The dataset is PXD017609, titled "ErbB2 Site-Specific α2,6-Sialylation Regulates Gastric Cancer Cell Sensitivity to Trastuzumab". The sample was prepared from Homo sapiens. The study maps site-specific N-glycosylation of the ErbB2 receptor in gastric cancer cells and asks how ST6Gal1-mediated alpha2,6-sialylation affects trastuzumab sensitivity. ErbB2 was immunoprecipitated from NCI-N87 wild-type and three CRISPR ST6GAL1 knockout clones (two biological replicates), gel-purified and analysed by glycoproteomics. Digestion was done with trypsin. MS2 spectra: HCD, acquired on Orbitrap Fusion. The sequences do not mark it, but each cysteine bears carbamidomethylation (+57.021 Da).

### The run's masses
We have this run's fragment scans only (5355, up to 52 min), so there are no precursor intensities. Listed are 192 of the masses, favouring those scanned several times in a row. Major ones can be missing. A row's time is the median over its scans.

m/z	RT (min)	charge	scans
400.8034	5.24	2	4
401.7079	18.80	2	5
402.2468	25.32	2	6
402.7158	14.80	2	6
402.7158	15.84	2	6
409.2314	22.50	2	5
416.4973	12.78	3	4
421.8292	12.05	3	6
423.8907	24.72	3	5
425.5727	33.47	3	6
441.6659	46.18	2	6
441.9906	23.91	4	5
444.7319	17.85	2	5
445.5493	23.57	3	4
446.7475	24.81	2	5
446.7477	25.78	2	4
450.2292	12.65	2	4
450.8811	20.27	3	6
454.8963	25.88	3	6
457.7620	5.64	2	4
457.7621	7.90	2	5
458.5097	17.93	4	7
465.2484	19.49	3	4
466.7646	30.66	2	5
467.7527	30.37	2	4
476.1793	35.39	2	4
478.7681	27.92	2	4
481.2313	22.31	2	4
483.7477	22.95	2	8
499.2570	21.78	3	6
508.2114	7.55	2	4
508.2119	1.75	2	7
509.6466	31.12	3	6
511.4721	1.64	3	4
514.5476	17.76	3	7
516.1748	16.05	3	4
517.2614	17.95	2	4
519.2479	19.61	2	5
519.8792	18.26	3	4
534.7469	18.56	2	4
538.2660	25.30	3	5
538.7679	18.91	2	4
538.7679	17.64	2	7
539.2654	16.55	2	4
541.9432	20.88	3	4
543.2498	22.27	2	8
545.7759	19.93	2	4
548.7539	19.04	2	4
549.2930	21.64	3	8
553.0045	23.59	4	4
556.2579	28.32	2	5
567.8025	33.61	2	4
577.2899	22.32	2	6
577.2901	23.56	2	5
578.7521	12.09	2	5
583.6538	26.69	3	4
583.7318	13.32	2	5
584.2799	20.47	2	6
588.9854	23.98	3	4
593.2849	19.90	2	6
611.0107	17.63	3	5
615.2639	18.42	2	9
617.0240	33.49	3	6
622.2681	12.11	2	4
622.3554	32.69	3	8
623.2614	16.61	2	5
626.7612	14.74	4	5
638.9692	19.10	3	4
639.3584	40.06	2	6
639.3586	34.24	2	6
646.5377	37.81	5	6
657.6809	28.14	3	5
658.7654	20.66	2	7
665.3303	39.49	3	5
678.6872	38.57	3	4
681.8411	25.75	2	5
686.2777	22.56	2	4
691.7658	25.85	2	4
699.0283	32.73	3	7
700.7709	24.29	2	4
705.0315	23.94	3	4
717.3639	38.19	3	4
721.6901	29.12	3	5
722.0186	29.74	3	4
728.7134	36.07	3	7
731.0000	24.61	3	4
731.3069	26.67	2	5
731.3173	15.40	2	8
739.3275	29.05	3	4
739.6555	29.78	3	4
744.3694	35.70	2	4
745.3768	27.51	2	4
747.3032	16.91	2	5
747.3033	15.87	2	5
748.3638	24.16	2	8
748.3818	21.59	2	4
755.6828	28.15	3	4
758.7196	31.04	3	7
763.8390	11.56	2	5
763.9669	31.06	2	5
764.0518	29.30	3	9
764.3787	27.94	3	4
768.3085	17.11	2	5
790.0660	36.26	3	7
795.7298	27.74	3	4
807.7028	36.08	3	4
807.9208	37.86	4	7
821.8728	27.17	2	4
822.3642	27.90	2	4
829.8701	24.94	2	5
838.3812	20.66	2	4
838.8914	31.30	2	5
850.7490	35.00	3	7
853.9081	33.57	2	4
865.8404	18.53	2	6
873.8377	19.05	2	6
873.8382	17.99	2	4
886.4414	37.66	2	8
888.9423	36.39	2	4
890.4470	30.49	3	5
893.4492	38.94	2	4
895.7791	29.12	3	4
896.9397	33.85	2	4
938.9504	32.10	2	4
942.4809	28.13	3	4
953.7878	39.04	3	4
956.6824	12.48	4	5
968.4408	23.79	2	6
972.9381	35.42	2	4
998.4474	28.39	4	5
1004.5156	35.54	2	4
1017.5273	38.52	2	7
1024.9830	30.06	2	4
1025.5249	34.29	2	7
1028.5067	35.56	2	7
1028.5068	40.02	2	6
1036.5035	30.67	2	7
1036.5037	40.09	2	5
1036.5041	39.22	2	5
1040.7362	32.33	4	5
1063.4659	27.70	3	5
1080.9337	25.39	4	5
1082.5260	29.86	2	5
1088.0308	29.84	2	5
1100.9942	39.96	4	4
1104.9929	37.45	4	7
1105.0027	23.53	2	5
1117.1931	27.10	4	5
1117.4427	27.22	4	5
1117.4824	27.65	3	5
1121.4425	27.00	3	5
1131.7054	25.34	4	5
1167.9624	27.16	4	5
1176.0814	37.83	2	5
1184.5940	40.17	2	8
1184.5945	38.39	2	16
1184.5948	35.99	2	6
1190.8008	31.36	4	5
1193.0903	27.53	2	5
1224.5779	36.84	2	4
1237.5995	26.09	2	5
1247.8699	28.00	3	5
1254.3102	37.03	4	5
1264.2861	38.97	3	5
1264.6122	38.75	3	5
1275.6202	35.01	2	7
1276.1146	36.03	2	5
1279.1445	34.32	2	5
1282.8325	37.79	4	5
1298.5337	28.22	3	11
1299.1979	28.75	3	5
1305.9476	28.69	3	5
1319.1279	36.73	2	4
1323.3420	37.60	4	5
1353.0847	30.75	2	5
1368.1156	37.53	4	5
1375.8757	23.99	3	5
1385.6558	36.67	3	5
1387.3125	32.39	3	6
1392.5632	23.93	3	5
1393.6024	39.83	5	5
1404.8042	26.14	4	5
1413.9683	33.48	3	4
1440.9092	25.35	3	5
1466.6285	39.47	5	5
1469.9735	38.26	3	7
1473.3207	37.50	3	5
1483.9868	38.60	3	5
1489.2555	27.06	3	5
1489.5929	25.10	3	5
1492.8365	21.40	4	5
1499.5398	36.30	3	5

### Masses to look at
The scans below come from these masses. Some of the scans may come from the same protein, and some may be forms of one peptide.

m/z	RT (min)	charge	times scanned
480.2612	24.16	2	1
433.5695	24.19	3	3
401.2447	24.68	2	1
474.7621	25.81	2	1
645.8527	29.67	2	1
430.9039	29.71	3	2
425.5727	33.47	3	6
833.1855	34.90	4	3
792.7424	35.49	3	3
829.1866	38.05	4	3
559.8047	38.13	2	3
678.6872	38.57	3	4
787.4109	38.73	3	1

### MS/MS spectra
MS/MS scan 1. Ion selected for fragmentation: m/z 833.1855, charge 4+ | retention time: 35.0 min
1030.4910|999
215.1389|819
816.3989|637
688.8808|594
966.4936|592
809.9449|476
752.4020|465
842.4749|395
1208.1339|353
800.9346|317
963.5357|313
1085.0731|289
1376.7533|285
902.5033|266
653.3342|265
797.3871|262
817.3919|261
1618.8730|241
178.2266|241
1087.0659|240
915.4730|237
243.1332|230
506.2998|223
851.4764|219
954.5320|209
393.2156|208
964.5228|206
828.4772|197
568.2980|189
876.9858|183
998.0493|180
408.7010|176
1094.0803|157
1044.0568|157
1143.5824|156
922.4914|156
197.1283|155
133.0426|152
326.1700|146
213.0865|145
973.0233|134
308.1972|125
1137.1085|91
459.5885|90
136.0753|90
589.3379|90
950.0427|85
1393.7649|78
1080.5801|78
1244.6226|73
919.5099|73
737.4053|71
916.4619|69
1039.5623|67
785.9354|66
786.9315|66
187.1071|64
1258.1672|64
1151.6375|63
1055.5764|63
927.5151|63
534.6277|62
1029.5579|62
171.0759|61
Best match: EIPDLLEKGERLPQPPICTIDVYM[Oxidation]IM[Oxidation]VK
Confidence: probable, 90%
Close rivals: none
Explained peaks:
* 393.2156 = y3
* 506.2998 = y4
* 653.3342 = y5
* 816.3989 = y6
* 408.7010 = y6++
* 915.4730 = y7
* 1030.4910 = y8
* 1143.5824 = y9
* 1244.6226 = y10
* 243.1332 = b2
* 568.2980 = b5
* 1393.7649 = b12
* 1618.8730 = b14
* 809.9449 = b14++
* 963.5357 = b17++
* 1094.0803 = b19++
* 1208.1339 = b21++
* 589.3379 = y5-CH4SO
* 752.4020 = y6-CH4SO
* 966.4936 = y8-CH4SO
* 688.8808 = b12-NH3++
* 737.4053 = b13-NH3++
* 800.9346 = b14-H2O++
* 954.5320 = b17-H2O++
* 1085.0731 = b19-H2O++
* 215.1389 = a2
* 213.0865 = internal PD
* 308.1972 = internal PPI
* 326.1700 = internal IPD
* 133.0426 = immonium C(cam)
* 136.0753 = immonium Y

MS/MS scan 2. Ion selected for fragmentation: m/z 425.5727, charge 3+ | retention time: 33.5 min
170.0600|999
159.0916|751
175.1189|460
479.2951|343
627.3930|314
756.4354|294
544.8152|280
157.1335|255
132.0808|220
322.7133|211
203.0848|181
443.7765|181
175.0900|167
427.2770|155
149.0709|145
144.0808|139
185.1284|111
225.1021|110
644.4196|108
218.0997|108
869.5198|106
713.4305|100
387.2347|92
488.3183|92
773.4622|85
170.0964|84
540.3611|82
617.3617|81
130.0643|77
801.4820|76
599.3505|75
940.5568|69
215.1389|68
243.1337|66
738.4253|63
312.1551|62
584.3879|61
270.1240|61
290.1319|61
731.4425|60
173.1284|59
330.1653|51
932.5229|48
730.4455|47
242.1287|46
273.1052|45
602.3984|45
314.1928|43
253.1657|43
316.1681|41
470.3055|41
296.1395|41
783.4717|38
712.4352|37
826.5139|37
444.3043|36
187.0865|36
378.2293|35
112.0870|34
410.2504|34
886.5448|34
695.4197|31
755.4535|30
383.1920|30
Best match: WMALESILRR
Confidence: confident, 99%
Close rivals: none
Explained peaks:
* 175.1189 = y1
* 444.3043 = y3
* 644.4196 = y5
* 322.7133 = y5++
* 773.4622 = y6
* 387.2347 = y6++
* 886.5448 = y7
* 443.7765 = y7++
* 479.2951 = y8++
* 544.8152 = y9++
* 314.1928 = y2-NH3
* 427.2770 = y3-NH3
* 540.3611 = y4-NH3
* 627.3930 = y5-NH3
* 755.4535 = y6-H2O
* 756.4354 = y6-NH3
* 378.2293 = y6-H2O++
* 869.5198 = y7-NH3
* 940.5568 = y8-NH3
* 290.1319 = a2
* 157.1335 = internal AL-CO
* 175.0900 = internal MA-CO
* 185.1284 = internal AL
* 203.0848 = internal MA
* 215.1389 = internal LE-CO
* 243.1337 = internal LE
* 312.1551 = internal LES-H2O
* 316.1681 = internal MAL
* 330.1653 = internal LES
* 470.3055 = internal SILR
* 112.0870 = immonium R-NH3
* 159.0916 = immonium W

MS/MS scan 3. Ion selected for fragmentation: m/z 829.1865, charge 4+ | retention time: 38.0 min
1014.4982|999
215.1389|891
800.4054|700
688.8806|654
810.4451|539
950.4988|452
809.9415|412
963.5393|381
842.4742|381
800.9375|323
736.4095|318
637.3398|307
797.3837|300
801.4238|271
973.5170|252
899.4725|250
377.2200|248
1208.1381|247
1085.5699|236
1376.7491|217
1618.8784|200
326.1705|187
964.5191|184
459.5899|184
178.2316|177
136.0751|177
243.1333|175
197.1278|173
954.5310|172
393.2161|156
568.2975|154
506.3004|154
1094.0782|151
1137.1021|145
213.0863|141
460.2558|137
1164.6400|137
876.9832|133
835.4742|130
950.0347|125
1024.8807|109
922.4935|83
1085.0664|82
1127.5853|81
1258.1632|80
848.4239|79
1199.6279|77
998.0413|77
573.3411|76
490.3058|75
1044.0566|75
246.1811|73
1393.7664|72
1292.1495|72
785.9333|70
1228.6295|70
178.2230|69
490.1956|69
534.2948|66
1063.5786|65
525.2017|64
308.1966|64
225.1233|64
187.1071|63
Compared with scan 1, this peptide measures about 16.00 Da lighter. The peaks in common include scan 1's b12, b14, b14++, b17++, b19++, b21++, y3 and y4. Shifted by that mass: that scan's y5 to 637.3398, y6 to 800.4054, y7 to 899.4725, y8 to 1014.4982, y9 to 1127.5853.
Best match: EIPDLLEKGERLPQPPICTIDVYMIM[Oxidation]VK
Confidence: probable, 85%
Close rivals: EIPDLLEKGERLPQPPICTIDVYM[Oxidation]IMVK (unlikely, 15%)
Too few site-determining ions to place the modification firmly.
Explained peaks, taking the likeliest candidate:
* 246.1811 = y2
* 393.2161 = y3
* 506.3004 = y4
* 637.3398 = y5
* 800.4054 = y6
* 899.4725 = y7
* 1014.4982 = y8
* 1127.5853 = y9
* 1228.6295 = y10
* 848.4239 = y14++
* 243.1333 = b2
* 568.2975 = b5
* 1393.7664 = b12
* 1618.8784 = b14
* 809.9415 = b14++
* 963.5393 = b17++
* 1094.0782 = b19++
* 1208.1381 = b21++
* 573.3411 = y5-CH4SO
* 736.4095 = y6-CH4SO
* 835.4742 = y7-CH4SO
* 950.4988 = y8-CH4SO
* 1063.5786 = y9-CH4SO
* 1164.6400 = y10-CH4SO
* 225.1233 = b2-H2O
* 1376.7491 = b12-NH3
* 688.8806 = b12-NH3++
* 800.9375 = b14-H2O++
* 801.4238 = b14-NH3++
* 954.5310 = b17-H2O++
* 1085.0664 = b19-H2O++
* 1085.5699 = b19-NH3++
* 1199.6279 = b21-NH3++
* 215.1389 = a2
* 213.0863 = internal PD
* 308.1966 = internal PPI
* 326.1705 = internal IPD
* 490.1956 = internal CTID
* 136.0751 = immonium Y
* 810.4451 = b14++ 13C

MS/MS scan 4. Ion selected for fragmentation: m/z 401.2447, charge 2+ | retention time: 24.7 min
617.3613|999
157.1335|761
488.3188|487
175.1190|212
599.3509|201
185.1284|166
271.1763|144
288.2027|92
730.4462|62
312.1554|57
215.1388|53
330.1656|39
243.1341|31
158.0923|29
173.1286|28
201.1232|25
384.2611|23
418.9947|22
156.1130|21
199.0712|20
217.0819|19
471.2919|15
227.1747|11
Best match: ALESILR
Confidence: confident, 99%
Close rivals: none
Explained peaks:
* 175.1190 = y1
* 288.2027 = y2
* 488.3188 = y4
* 617.3613 = y5
* 730.4462 = y6
* 185.1284 = b2
* 158.0923 = y1-NH3
* 271.1763 = y2-NH3
* 384.2611 = y3-NH3
* 471.2919 = y4-NH3
* 599.3509 = y5-H2O
* 157.1335 = a2
* 173.1286 = internal SI-CO
* 199.0712 = internal ES-H2O
* 201.1232 = internal SI
* 215.1388 = internal LE-CO
* 217.0819 = internal ES
* 227.1747 = internal IL
* 243.1341 = internal LE
* 312.1554 = internal LES-H2O
* 330.1656 = internal LES

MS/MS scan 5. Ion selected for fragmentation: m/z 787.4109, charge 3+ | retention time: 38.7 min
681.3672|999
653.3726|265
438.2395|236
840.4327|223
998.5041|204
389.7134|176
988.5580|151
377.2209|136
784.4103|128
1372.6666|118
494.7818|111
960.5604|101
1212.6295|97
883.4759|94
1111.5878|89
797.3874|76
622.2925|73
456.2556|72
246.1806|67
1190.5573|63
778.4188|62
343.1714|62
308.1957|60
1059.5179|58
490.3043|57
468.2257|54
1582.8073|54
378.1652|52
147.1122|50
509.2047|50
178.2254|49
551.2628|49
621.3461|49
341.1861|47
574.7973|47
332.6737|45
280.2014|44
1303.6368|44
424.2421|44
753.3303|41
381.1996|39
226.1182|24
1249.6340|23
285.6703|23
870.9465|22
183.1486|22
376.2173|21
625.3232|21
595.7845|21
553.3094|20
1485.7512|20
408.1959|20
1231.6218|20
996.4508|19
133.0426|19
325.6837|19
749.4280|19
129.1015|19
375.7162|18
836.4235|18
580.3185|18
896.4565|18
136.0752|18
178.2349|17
Best match: GERLPQPPICTIDVYMIMVK
Confidence: confident, 99%
Close rivals: none
Explained peaks:
* 147.1122 = y1
* 246.1806 = y2
* 377.2209 = y3
* 490.3043 = y4
* 621.3461 = y5
* 784.4103 = y6
* 883.4759 = y7
* 998.5041 = y8
* 1111.5878 = y9
* 1212.6295 = y10
* 1372.6666 = y11
* 1485.7512 = y12
* 1582.8073 = y13
* 840.4327 = y14++
* 343.1714 = b3
* 456.2556 = b4
* 553.3094 = b5
* 681.3672 = b6
* 341.1861 = b6++
* 778.4188 = b7
* 389.7134 = b7++
* 438.2395 = b8++
* 988.5580 = b9
* 494.7818 = b9++
* 574.7973 = b10++
* 1249.6340 = b11
* 625.3232 = b11++
* 129.1015 = y1-H2O
* 332.6737 = b6-NH3++
* 381.1996 = b7-NH3++
* 1231.6218 = b11-H2O
* 653.3726 = a6
* 960.5604 = a9
* 226.1182 = internal PQ
* 308.1957 = internal PPI
* 378.1652 = internal DVY
* 408.1959 = internal YMI
* 468.2257 = internal PPIC
* 509.2047 = internal DVYM
* 133.0426 = immonium C(cam)
* 136.0752 = immonium Y

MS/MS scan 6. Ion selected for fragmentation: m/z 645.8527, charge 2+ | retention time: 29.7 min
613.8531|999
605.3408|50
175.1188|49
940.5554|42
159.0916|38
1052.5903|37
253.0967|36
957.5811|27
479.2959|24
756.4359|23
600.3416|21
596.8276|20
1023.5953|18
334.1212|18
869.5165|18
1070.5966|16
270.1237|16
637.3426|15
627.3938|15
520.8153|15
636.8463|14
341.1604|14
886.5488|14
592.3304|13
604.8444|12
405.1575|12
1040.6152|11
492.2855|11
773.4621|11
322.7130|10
Against scan 2, this peptide measures about 15.99 Da heavier. Shared peaks include scan 2's y1, y5++, y6, y7 and y8++.
Best match: WM[Oxidation]ALESILRR
Confidence: probable, 95%
Close rivals: W[Oxidation]MALESILRR (unlikely, 5%)
Too few site-determining ions to place the modification firmly.
Explained peaks, taking the likeliest candidate:
* 175.1188 = y1
* 322.7130 = y5++
* 773.4621 = y6
* 886.5488 = y7
* 957.5811 = y8
* 479.2959 = y8++
* 334.1212 = b2
* 405.1575 = b3
* 627.3938 = y5-NH3
* 756.4359 = y6-NH3
* 869.5165 = y7-NH3
* 940.5554 = y8-NH3
* 1040.6152 = y9-CH4SO
* 270.1237 = b2-CH4SO
* 341.1604 = b3-CH4SO
* 1052.5903 = b9-CH4SO
* 613.8531 = p-CH4SO++
* 636.8463 = p-H2O++
* 637.3426 = p-NH3++
* 159.0916 = immonium W

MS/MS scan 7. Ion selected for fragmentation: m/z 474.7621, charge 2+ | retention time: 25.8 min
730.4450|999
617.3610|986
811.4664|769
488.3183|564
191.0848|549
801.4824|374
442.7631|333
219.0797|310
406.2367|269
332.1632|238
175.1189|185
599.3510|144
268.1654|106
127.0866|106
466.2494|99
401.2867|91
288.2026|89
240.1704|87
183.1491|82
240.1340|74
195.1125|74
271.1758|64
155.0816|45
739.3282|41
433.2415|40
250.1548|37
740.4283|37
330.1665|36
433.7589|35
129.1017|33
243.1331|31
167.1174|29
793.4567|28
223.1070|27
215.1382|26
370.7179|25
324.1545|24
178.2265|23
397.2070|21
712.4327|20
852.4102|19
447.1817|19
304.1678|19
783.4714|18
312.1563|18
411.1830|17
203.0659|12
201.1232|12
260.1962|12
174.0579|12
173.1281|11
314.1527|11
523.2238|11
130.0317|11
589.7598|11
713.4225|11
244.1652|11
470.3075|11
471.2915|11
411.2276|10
Relative to scan 4, the neutral mass is about 147.03 Da heavier. Recurring here: scan 4's y1, y2, y4, y5 and y6. Moved by the same mass: scan 4's b2 to 332.1632 (b3 here).
Best match: M[Oxidation]ALESILR
Confidence: confident, 99%
Close rivals: none
Explained peaks:
* 175.1189 = y1
* 288.2026 = y2
* 401.2867 = y3
* 488.3183 = y4
* 617.3610 = y5
* 730.4450 = y6
* 801.4824 = y7
* 219.0797 = b2
* 332.1632 = b3
* 271.1758 = y2-NH3
* 470.3075 = y4-H2O
* 471.2915 = y4-NH3
* 599.3510 = y5-H2O
* 712.4327 = y6-H2O
* 713.4225 = y6-NH3
* 783.4714 = y7-H2O
* 155.0816 = b2-CH4SO
* 268.1654 = b3-CH4SO
* 314.1527 = b3-H2O
* 397.2070 = b4-CH4SO
* 191.0848 = a2
* 304.1678 = a3
* 442.7631 = p-CH4SO++
* 466.2494 = p-NH3++
* 173.1281 = internal SI-CO
* 201.1232 = internal SI
* 215.1382 = internal LE-CO
* 243.1331 = internal LE
* 312.1563 = internal LES-H2O
* 330.1665 = internal LES

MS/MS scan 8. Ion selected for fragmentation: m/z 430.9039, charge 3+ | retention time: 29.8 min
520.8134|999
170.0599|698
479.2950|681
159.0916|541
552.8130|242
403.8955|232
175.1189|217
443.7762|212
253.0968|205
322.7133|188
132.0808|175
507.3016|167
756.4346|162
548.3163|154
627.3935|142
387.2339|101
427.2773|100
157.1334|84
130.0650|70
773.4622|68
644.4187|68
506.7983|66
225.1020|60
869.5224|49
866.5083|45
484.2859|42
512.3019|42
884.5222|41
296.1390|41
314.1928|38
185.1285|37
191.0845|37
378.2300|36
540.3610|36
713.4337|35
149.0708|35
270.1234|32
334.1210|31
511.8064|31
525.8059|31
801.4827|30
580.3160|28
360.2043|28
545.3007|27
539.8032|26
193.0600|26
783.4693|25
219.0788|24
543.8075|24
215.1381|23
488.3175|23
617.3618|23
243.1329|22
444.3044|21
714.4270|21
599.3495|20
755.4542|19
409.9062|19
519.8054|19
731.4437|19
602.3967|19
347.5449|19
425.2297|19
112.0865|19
The same neutral mass as scan 6, at another charge and at about the same time. Recurring here: scan 6's b2, y1, y5++, y6 and y8++.
Best match: WM[Oxidation]ALESILRR
Confidence: confident, 99%
Close rivals: none
Explained peaks:
* 175.1189 = y1
* 444.3044 = y3
* 644.4187 = y5
* 322.7133 = y5++
* 773.4622 = y6
* 387.2339 = y6++
* 443.7762 = y7++
* 479.2950 = y8++
* 552.8130 = y9++
* 334.1210 = b2
* 314.1928 = y2-NH3
* 427.2773 = y3-NH3
* 540.3610 = y4-NH3
* 627.3935 = y5-NH3
* 755.4542 = y6-H2O
* 756.4346 = y6-NH3
* 378.2300 = y6-H2O++
* 869.5224 = y7-NH3
* 520.8134 = y9-CH4SO++
* 543.8075 = y9-H2O++
* 270.1234 = b2-CH4SO
* 425.2297 = p-NH3+++
* 157.1334 = internal AL-CO
* 185.1285 = internal AL
* 191.0845 = internal M[Oxidation]A-CO
* 215.1381 = internal LE-CO
* 219.0788 = internal M[Oxidation]A
* 243.1329 = internal LE
* 112.0865 = immonium R-NH3
* 159.0916 = immonium W

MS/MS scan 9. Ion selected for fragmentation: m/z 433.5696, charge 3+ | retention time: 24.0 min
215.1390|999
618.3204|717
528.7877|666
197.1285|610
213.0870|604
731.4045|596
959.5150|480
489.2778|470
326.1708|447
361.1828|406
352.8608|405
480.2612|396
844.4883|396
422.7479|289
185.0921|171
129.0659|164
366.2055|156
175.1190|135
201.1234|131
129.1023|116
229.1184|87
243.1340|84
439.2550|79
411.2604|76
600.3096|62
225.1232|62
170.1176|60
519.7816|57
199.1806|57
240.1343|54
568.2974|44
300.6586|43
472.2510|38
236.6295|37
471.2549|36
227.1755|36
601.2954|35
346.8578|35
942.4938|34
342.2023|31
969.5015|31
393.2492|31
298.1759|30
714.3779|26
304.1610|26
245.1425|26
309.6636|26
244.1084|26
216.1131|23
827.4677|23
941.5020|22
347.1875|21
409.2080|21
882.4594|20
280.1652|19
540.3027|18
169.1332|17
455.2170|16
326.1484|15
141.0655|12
Best match: EIPDLLEKGER
Confidence: confident, 99%
Close rivals: none
Explained peaks:
* 175.1190 = y1
* 304.1610 = y2
* 361.1828 = y3
* 489.2778 = y4
* 245.1425 = y4++
* 618.3204 = y5
* 309.6636 = y5++
* 731.4045 = y6
* 366.2055 = y6++
* 844.4883 = y7
* 422.7479 = y7++
* 959.5150 = y8
* 480.2612 = y8++
* 528.7877 = y9++
* 352.8608 = y9+++
* 243.1340 = b2
* 455.2170 = b4
* 568.2974 = b5
* 472.2510 = y4-NH3
* 236.6295 = y4-NH3++
* 600.3096 = y5-H2O
* 601.2954 = y5-NH3
* 300.6586 = y5-H2O++
* 714.3779 = y6-NH3
* 827.4677 = y7-NH3
* 941.5020 = y8-H2O
* 942.4938 = y8-NH3
* 471.2549 = y8-H2O++
* 519.7816 = y9-H2O++
* 225.1232 = b2-H2O
* 215.1390 = a2
* 540.3027 = a5
* 185.0921 = internal PD-CO
* 199.1806 = internal LL-CO
* 201.1234 = internal DL-CO
* 213.0870 = internal PD
* 227.1755 = internal LL
* 229.1184 = internal DL
* 326.1708 = internal IPD
* 342.2023 = internal DLL
* 439.2550 = internal IPDL

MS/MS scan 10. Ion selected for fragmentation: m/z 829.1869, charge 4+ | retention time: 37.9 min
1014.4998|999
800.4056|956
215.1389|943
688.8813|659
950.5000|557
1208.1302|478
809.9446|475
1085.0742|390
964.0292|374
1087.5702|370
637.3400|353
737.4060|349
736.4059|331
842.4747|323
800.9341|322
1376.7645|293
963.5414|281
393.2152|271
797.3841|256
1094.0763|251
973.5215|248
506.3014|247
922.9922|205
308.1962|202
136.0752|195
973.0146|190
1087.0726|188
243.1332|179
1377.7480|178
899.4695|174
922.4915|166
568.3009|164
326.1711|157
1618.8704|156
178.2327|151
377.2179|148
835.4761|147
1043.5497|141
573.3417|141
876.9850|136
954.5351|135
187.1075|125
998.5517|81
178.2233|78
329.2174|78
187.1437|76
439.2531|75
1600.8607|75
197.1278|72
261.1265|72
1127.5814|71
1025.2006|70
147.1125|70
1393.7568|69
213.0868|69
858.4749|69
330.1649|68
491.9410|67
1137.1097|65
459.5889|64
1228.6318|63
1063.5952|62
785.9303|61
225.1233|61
Same precursor as scan 3 and at about the same time. Recurring here: scan 3's y3, y4, y5, y6, y7, y8, y9 and y10.
Best match: EIPDLLEKGERLPQPPICTIDVYMIM[Oxidation]VK
Confidence: confident, 98%
Close rivals: none
Explained peaks:
* 147.1125 = y1
* 393.2152 = y3
* 506.3014 = y4
* 637.3400 = y5
* 800.4056 = y6
* 899.4695 = y7
* 1014.4998 = y8
* 1127.5814 = y9
* 1228.6318 = y10
* 243.1332 = b2
* 568.3009 = b5
* 1393.7568 = b12
* 1618.8704 = b14
* 809.9446 = b14++
* 858.4749 = b15++
* 963.5414 = b17++
* 1043.5497 = b18++
* 1094.0763 = b19++
* 1208.1302 = b21++
* 329.2174 = y3-CH4SO
* 573.3417 = y5-CH4SO
* 736.4059 = y6-CH4SO
* 835.4761 = y7-CH4SO
* 950.5000 = y8-CH4SO
* 1087.0726 = y18-NH3++
* 225.1233 = b2-H2O
* 688.8813 = b12-NH3++
* 737.4060 = b13-NH3++
* 1600.8607 = b14-H2O
* 800.9341 = b14-H2O++
* 954.5351 = b17-H2O++
* 1085.0742 = b19-H2O++
* 215.1389 = a2
* 213.0868 = internal PD
* 261.1265 = internal IM[Oxidation]
* 308.1962 = internal PPI
* 326.1711 = internal IPD
* 330.1649 = internal TID
* 439.2531 = internal IPDL
* 136.0752 = immonium Y
* 1087.5702 = y18-NH3++ 13C

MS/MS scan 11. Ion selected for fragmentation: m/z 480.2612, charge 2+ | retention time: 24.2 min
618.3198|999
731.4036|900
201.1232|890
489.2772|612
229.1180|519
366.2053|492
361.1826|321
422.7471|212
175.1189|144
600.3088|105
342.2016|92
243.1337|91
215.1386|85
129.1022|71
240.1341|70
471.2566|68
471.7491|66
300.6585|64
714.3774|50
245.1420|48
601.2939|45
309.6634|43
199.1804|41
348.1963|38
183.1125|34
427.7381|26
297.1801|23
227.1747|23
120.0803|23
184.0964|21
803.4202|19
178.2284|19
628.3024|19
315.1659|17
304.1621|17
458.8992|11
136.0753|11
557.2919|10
Relative to scan 9, the neutral mass is about 339.18 Da lighter. Recurring here: that scan's y3, y4, y4++, y5, y5++, y6, y6++ and y7++. Moved by the same mass: scan 9's b5 to 229.1180 (b2 here).
Best match: DLLEKGER
Confidence: confident, 99%
Close rivals: none
Explained peaks:
* 175.1189 = y1
* 304.1621 = y2
* 361.1826 = y3
* 489.2772 = y4
* 245.1420 = y4++
* 618.3198 = y5
* 309.6634 = y5++
* 731.4036 = y6
* 366.2053 = y6++
* 422.7471 = y7++
* 229.1180 = b2
* 342.2016 = b3
* 600.3088 = y5-H2O
* 601.2939 = y5-NH3
* 300.6585 = y5-H2O++
* 714.3774 = y6-NH3
* 201.1232 = a2
* 471.2566 = p-H2O++
* 471.7491 = p-NH3++
* 199.1804 = internal LL-CO
* 215.1386 = internal LE-CO
* 227.1747 = internal LL
* 243.1337 = internal LE
* 315.1659 = internal EKG

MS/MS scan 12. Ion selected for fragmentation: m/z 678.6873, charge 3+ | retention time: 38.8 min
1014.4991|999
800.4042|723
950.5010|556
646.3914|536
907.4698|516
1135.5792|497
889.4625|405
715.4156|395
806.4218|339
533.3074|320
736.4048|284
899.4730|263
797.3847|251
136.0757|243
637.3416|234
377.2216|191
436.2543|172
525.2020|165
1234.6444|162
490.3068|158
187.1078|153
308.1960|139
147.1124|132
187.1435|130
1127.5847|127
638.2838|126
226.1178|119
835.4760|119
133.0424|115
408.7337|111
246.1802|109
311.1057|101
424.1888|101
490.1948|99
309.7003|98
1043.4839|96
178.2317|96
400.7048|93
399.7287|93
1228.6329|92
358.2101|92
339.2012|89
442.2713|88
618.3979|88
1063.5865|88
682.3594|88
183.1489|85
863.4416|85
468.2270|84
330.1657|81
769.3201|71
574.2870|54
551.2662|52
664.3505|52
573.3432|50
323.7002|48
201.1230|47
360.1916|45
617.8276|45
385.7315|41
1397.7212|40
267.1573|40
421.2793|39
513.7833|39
Against scan 3, this peptide measures about 1279.68 Da lighter. The peaks in common include scan 3's y2, y5, y6, y7, y8, y9 and y10. Moved by the same mass: scan 3's b14 to 339.2012 (b3 here).
Best match: LPQPPICTIDVYM[Oxidation]IMVK
Confidence: probable, 90%
Close rivals: PLQPPICTIDVYM[Oxidation]IMVK (unlikely, 10%)
The order of two neighbouring residues is in doubt.
Explained peaks, taking the likeliest candidate:
* 147.1124 = y1
* 246.1802 = y2
* 377.2216 = y3
* 490.3068 = y4
* 637.3416 = y5
* 800.4042 = y6
* 400.7048 = y6++
* 899.4730 = y7
* 1014.4991 = y8
* 1127.5847 = y9
* 1228.6329 = y10
* 339.2012 = b3
* 436.2543 = b4
* 533.3074 = b5
* 646.3914 = b6
* 806.4218 = b7
* 907.4698 = b8
* 1135.5792 = b10
* 1234.6444 = b11
* 1397.7212 = b12
* 360.1916 = y3-NH3
* 573.3432 = y5-CH4SO
* 736.4048 = y6-CH4SO
* 835.4760 = y7-CH4SO
* 950.5010 = y8-CH4SO
* 1063.5865 = y9-CH4SO
* 889.4625 = b8-H2O
* 183.1489 = a2
* 618.3979 = a6
* 226.1178 = internal PQ
* 308.1960 = internal PPI
* 311.1057 = internal YM[Oxidation]
* 330.1657 = internal TID
* 424.1888 = internal YM[Oxidation]I
* 468.2270 = internal PPIC
* 490.1948 = internal CTID
* 525.2020 = internal DVYM[Oxidation]
* 682.3594 = internal PPICTI
* 133.0424 = immonium C(cam)
* 136.0757 = immonium Y

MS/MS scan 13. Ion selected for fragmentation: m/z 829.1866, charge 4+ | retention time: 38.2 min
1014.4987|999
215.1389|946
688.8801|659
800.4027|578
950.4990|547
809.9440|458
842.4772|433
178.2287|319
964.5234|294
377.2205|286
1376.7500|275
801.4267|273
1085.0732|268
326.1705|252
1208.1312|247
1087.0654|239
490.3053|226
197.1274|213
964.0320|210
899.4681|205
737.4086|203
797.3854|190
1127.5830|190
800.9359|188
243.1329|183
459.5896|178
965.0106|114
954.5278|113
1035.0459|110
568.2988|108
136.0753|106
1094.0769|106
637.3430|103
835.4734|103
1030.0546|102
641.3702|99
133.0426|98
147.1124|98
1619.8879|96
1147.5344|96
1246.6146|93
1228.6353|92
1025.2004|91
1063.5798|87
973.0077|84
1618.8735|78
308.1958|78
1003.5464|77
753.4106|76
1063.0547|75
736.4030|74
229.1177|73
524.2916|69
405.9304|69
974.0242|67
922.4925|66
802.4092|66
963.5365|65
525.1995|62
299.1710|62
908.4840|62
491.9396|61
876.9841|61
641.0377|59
The same precursor as scan 3 and at about the same time. A modification may sit on another residue here, which would move the fragments between the two sites. Shared peaks include scan 3's b19++, b21++, y5, y6, y7, y8, y9 and y10.
Best match: EIPDLLEKGERLPQPPICTIDVYM[Oxidation]IMVK
Confidence: probable, 90%
Close rivals: none
Explained peaks:
* 147.1124 = y1
* 377.2205 = y3
* 490.3053 = y4
* 637.3430 = y5
* 800.4027 = y6
* 899.4681 = y7
* 1014.4987 = y8
* 1127.5830 = y9
* 1228.6353 = y10
* 243.1329 = b2
* 568.2988 = b5
* 1618.8735 = b14
* 809.9440 = b14++
* 963.5365 = b17++
* 1094.0769 = b19++
* 1208.1312 = b21++
* 736.4030 = y6-CH4SO
* 835.4734 = y7-CH4SO
* 950.4990 = y8-CH4SO
* 1063.5798 = y9-CH4SO
* 1087.0654 = y18-NH3++
* 1376.7500 = b12-NH3
* 688.8801 = b12-NH3++
* 737.4086 = b13-NH3++
* 800.9359 = b14-H2O++
* 801.4267 = b14-NH3++
* 954.5278 = b17-H2O++
* 1035.0459 = b18-NH3++
* 1085.0732 = b19-H2O++
* 215.1389 = a2
* 229.1177 = internal DL
* 308.1958 = internal PPI
* 326.1705 = internal IPD
* 525.1995 = internal DVYM[Oxidation]
* 133.0426 = immonium C(cam)
* 136.0753 = immonium Y
* 1619.8879 = b14 13C

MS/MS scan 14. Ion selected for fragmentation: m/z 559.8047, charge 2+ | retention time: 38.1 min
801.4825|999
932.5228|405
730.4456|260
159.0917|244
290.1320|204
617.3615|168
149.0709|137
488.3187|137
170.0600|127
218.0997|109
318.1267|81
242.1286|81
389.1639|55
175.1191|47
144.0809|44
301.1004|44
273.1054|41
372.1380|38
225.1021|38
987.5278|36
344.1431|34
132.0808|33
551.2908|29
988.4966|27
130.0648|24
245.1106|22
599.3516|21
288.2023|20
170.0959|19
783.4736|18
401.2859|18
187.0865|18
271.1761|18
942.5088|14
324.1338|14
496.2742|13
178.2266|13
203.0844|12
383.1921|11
Relative to scan 2, this peptide measures about 156.10 Da lighter. The peaks in common include scan 2's y1. Shifted by that mass: that scan's y3 to 288.2023 (y2 here), y5 to 488.3187 (y4 here), y6 to 617.3615 (y5 here), y7 to 730.4456 (y6 here).
Best match: WMALESILR
Confidence: confident, 99%
Close rivals: none
Explained peaks:
* 175.1191 = y1
* 288.2023 = y2
* 401.2859 = y3
* 488.3187 = y4
* 617.3615 = y5
* 730.4456 = y6
* 801.4825 = y7
* 932.5228 = y8
* 318.1267 = b2
* 389.1639 = b3
* 271.1761 = y2-NH3
* 599.3516 = y5-H2O
* 783.4736 = y7-H2O
* 290.1320 = a2
* 551.2908 = p-NH3++
* 203.0844 = internal MA
* 159.0917 = immonium W

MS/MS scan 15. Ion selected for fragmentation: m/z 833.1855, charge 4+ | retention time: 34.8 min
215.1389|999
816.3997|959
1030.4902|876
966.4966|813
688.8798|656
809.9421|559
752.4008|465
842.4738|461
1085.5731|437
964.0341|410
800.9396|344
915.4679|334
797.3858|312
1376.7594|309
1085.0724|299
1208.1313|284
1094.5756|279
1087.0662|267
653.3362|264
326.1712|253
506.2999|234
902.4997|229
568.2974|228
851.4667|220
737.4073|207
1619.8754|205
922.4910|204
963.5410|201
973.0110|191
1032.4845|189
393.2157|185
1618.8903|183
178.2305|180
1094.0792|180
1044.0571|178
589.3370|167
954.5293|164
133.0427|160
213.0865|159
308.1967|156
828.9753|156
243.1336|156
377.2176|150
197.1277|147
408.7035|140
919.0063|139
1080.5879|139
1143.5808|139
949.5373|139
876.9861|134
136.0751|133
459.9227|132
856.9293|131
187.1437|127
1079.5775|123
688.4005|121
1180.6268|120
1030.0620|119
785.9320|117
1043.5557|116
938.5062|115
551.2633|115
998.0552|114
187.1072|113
Same precursor as scan 1 and at about the same time. Recurring here: that scan's y3, y4, y5, y6, y6++, y7, y8 and y9.
Best match: EIPDLLEKGERLPQPPICTIDVYM[Oxidation]IM[Oxidation]VK
Confidence: probable, 90%
Close rivals: none
Explained peaks:
* 393.2157 = y3
* 506.2999 = y4
* 653.3362 = y5
* 816.3997 = y6
* 408.7035 = y6++
* 915.4679 = y7
* 1030.4902 = y8
* 1143.5808 = y9
* 243.1336 = b2
* 568.2974 = b5
* 1618.8903 = b14
* 809.9421 = b14++
* 963.5410 = b17++
* 1043.5557 = b18++
* 1094.0792 = b19++
* 1208.1313 = b21++
* 589.3370 = y5-CH4SO
* 752.4008 = y6-CH4SO
* 851.4667 = y7-CH4SO
* 966.4966 = y8-CH4SO
* 1079.5775 = y9-CH4SO
* 1180.6268 = y10-CH4SO
* 1094.5756 = y18-H2O++
* 688.8798 = b12-NH3++
* 737.4073 = b13-NH3++
* 800.9396 = b14-H2O++
* 954.5293 = b17-H2O++
* 1085.0724 = b19-H2O++
* 1085.5731 = b19-NH3++
* 215.1389 = a2
* 213.0865 = internal PD
* 308.1967 = internal PPI
* 326.1712 = internal IPD
* 133.0427 = immonium C(cam)
* 136.0751 = immonium Y
* 964.0341 = b17++ 13C
* 1044.0571 = b18++ 13C
* 1080.5879 = y9-CH4SO 13C

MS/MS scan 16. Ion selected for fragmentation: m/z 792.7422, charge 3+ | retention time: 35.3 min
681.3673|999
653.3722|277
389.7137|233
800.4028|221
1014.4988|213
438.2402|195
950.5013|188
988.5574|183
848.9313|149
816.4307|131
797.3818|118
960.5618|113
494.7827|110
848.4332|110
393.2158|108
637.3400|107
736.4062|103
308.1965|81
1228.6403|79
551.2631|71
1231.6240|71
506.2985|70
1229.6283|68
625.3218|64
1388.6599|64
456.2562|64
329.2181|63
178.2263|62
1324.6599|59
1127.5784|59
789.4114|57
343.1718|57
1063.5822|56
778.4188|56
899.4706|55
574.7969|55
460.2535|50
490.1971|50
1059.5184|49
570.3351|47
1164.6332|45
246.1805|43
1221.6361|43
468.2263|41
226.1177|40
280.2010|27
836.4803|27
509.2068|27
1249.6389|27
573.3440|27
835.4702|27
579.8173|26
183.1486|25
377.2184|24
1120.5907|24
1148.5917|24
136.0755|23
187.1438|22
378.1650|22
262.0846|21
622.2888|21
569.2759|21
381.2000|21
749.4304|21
Compared with scan 5, this peptide measures about 15.99 Da heavier. Shared peaks include scan 5's b7++, b8++, b9, b9++, b10++, b11, b11++ and y2. Moved by the same mass: that scan's y3 to 393.2158, y4 to 506.2985, y5 to 637.3400, y6 to 800.4028, y7 to 899.4706.
Best match: GERLPQPPICTIDVYMIM[Oxidation]VK
Confidence: confident, 98%
Close rivals: none
Explained peaks:
* 246.1805 = y2
* 393.2158 = y3
* 506.2985 = y4
* 637.3400 = y5
* 800.4028 = y6
* 899.4706 = y7
* 1014.4988 = y8
* 1127.5784 = y9
* 1228.6403 = y10
* 1388.6599 = y11
* 848.4332 = y14++
* 343.1718 = b3
* 456.2562 = b4
* 681.3673 = b6
* 778.4188 = b7
* 389.7137 = b7++
* 438.2402 = b8++
* 988.5574 = b9
* 494.7827 = b9++
* 1148.5917 = b10
* 574.7969 = b10++
* 1249.6389 = b11
* 625.3218 = b11++
* 329.2181 = y3-CH4SO
* 573.3440 = y5-CH4SO
* 736.4062 = y6-CH4SO
* 835.4702 = y7-CH4SO
* 950.5013 = y8-CH4SO
* 1063.5822 = y9-CH4SO
* 1164.6332 = y10-CH4SO
* 1324.6599 = y11-CH4SO
* 816.4307 = y14-CH4SO++
* 381.2000 = b7-NH3++
* 1231.6240 = b11-H2O
* 653.3722 = a6
* 960.5618 = a9
* 1120.5907 = a10
* 1221.6361 = a11
* 226.1177 = internal PQ
* 262.0846 = internal CT
* 308.1965 = internal PPI
* 378.1650 = internal DVY
* 468.2263 = internal PPIC
* 490.1971 = internal CTID
* 509.2068 = internal DVYM
* 569.2759 = internal PPICT
* 136.0755 = immonium Y
* 836.4803 = y7-CH4SO 13C
* 848.9313 = y14++ 13C

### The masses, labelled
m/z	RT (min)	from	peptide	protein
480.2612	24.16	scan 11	DLLEKGER	ERBB2 (or a close relative)
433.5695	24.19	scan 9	EIPDLLEKGER	ERBB2 (or a close relative)
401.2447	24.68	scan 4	ALESILR	ERBB2
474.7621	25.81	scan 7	M[Oxidation]ALESILR	ERBB2
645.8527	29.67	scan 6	WM[Oxidation]ALESILRR (site uncertain)	ERBB2
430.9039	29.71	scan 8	WM[Oxidation]ALESILRR	ERBB2
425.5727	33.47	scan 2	WMALESILRR	ERBB2
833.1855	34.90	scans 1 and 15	EIPDLLEKGERLPQPPICTIDVYM[Oxidation]IM[Oxidation]VK	ERBB2
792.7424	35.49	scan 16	GERLPQPPICTIDVYMIM[Oxidation]VK	ERBB2 (or a close relative)
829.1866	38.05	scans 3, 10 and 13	EIPDLLEKGERLPQPPICTIDVYMIM[Oxidation]VK	ERBB2
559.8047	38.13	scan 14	WMALESILR	ERBB2
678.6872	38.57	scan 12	LPQPPICTIDVYM[Oxidation]IMVK	ERBB2 (or a close relative)
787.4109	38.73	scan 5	GERLPQPPICTIDVYMIMVK	ERBB2 (or a close relative)

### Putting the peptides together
- Scans 1, 2, 3, 4, 5, 6, 7, 8, 9, 10, 11, 12, 13, 14, 15 and 16: 9 peptides of Receptor tyrosine-protein kinase erbB-2 (ERBB2, P04626). These scans cover residues 888-897 and 930-957 of its 1255 residues. 4 of the peptides could also come from a close relative.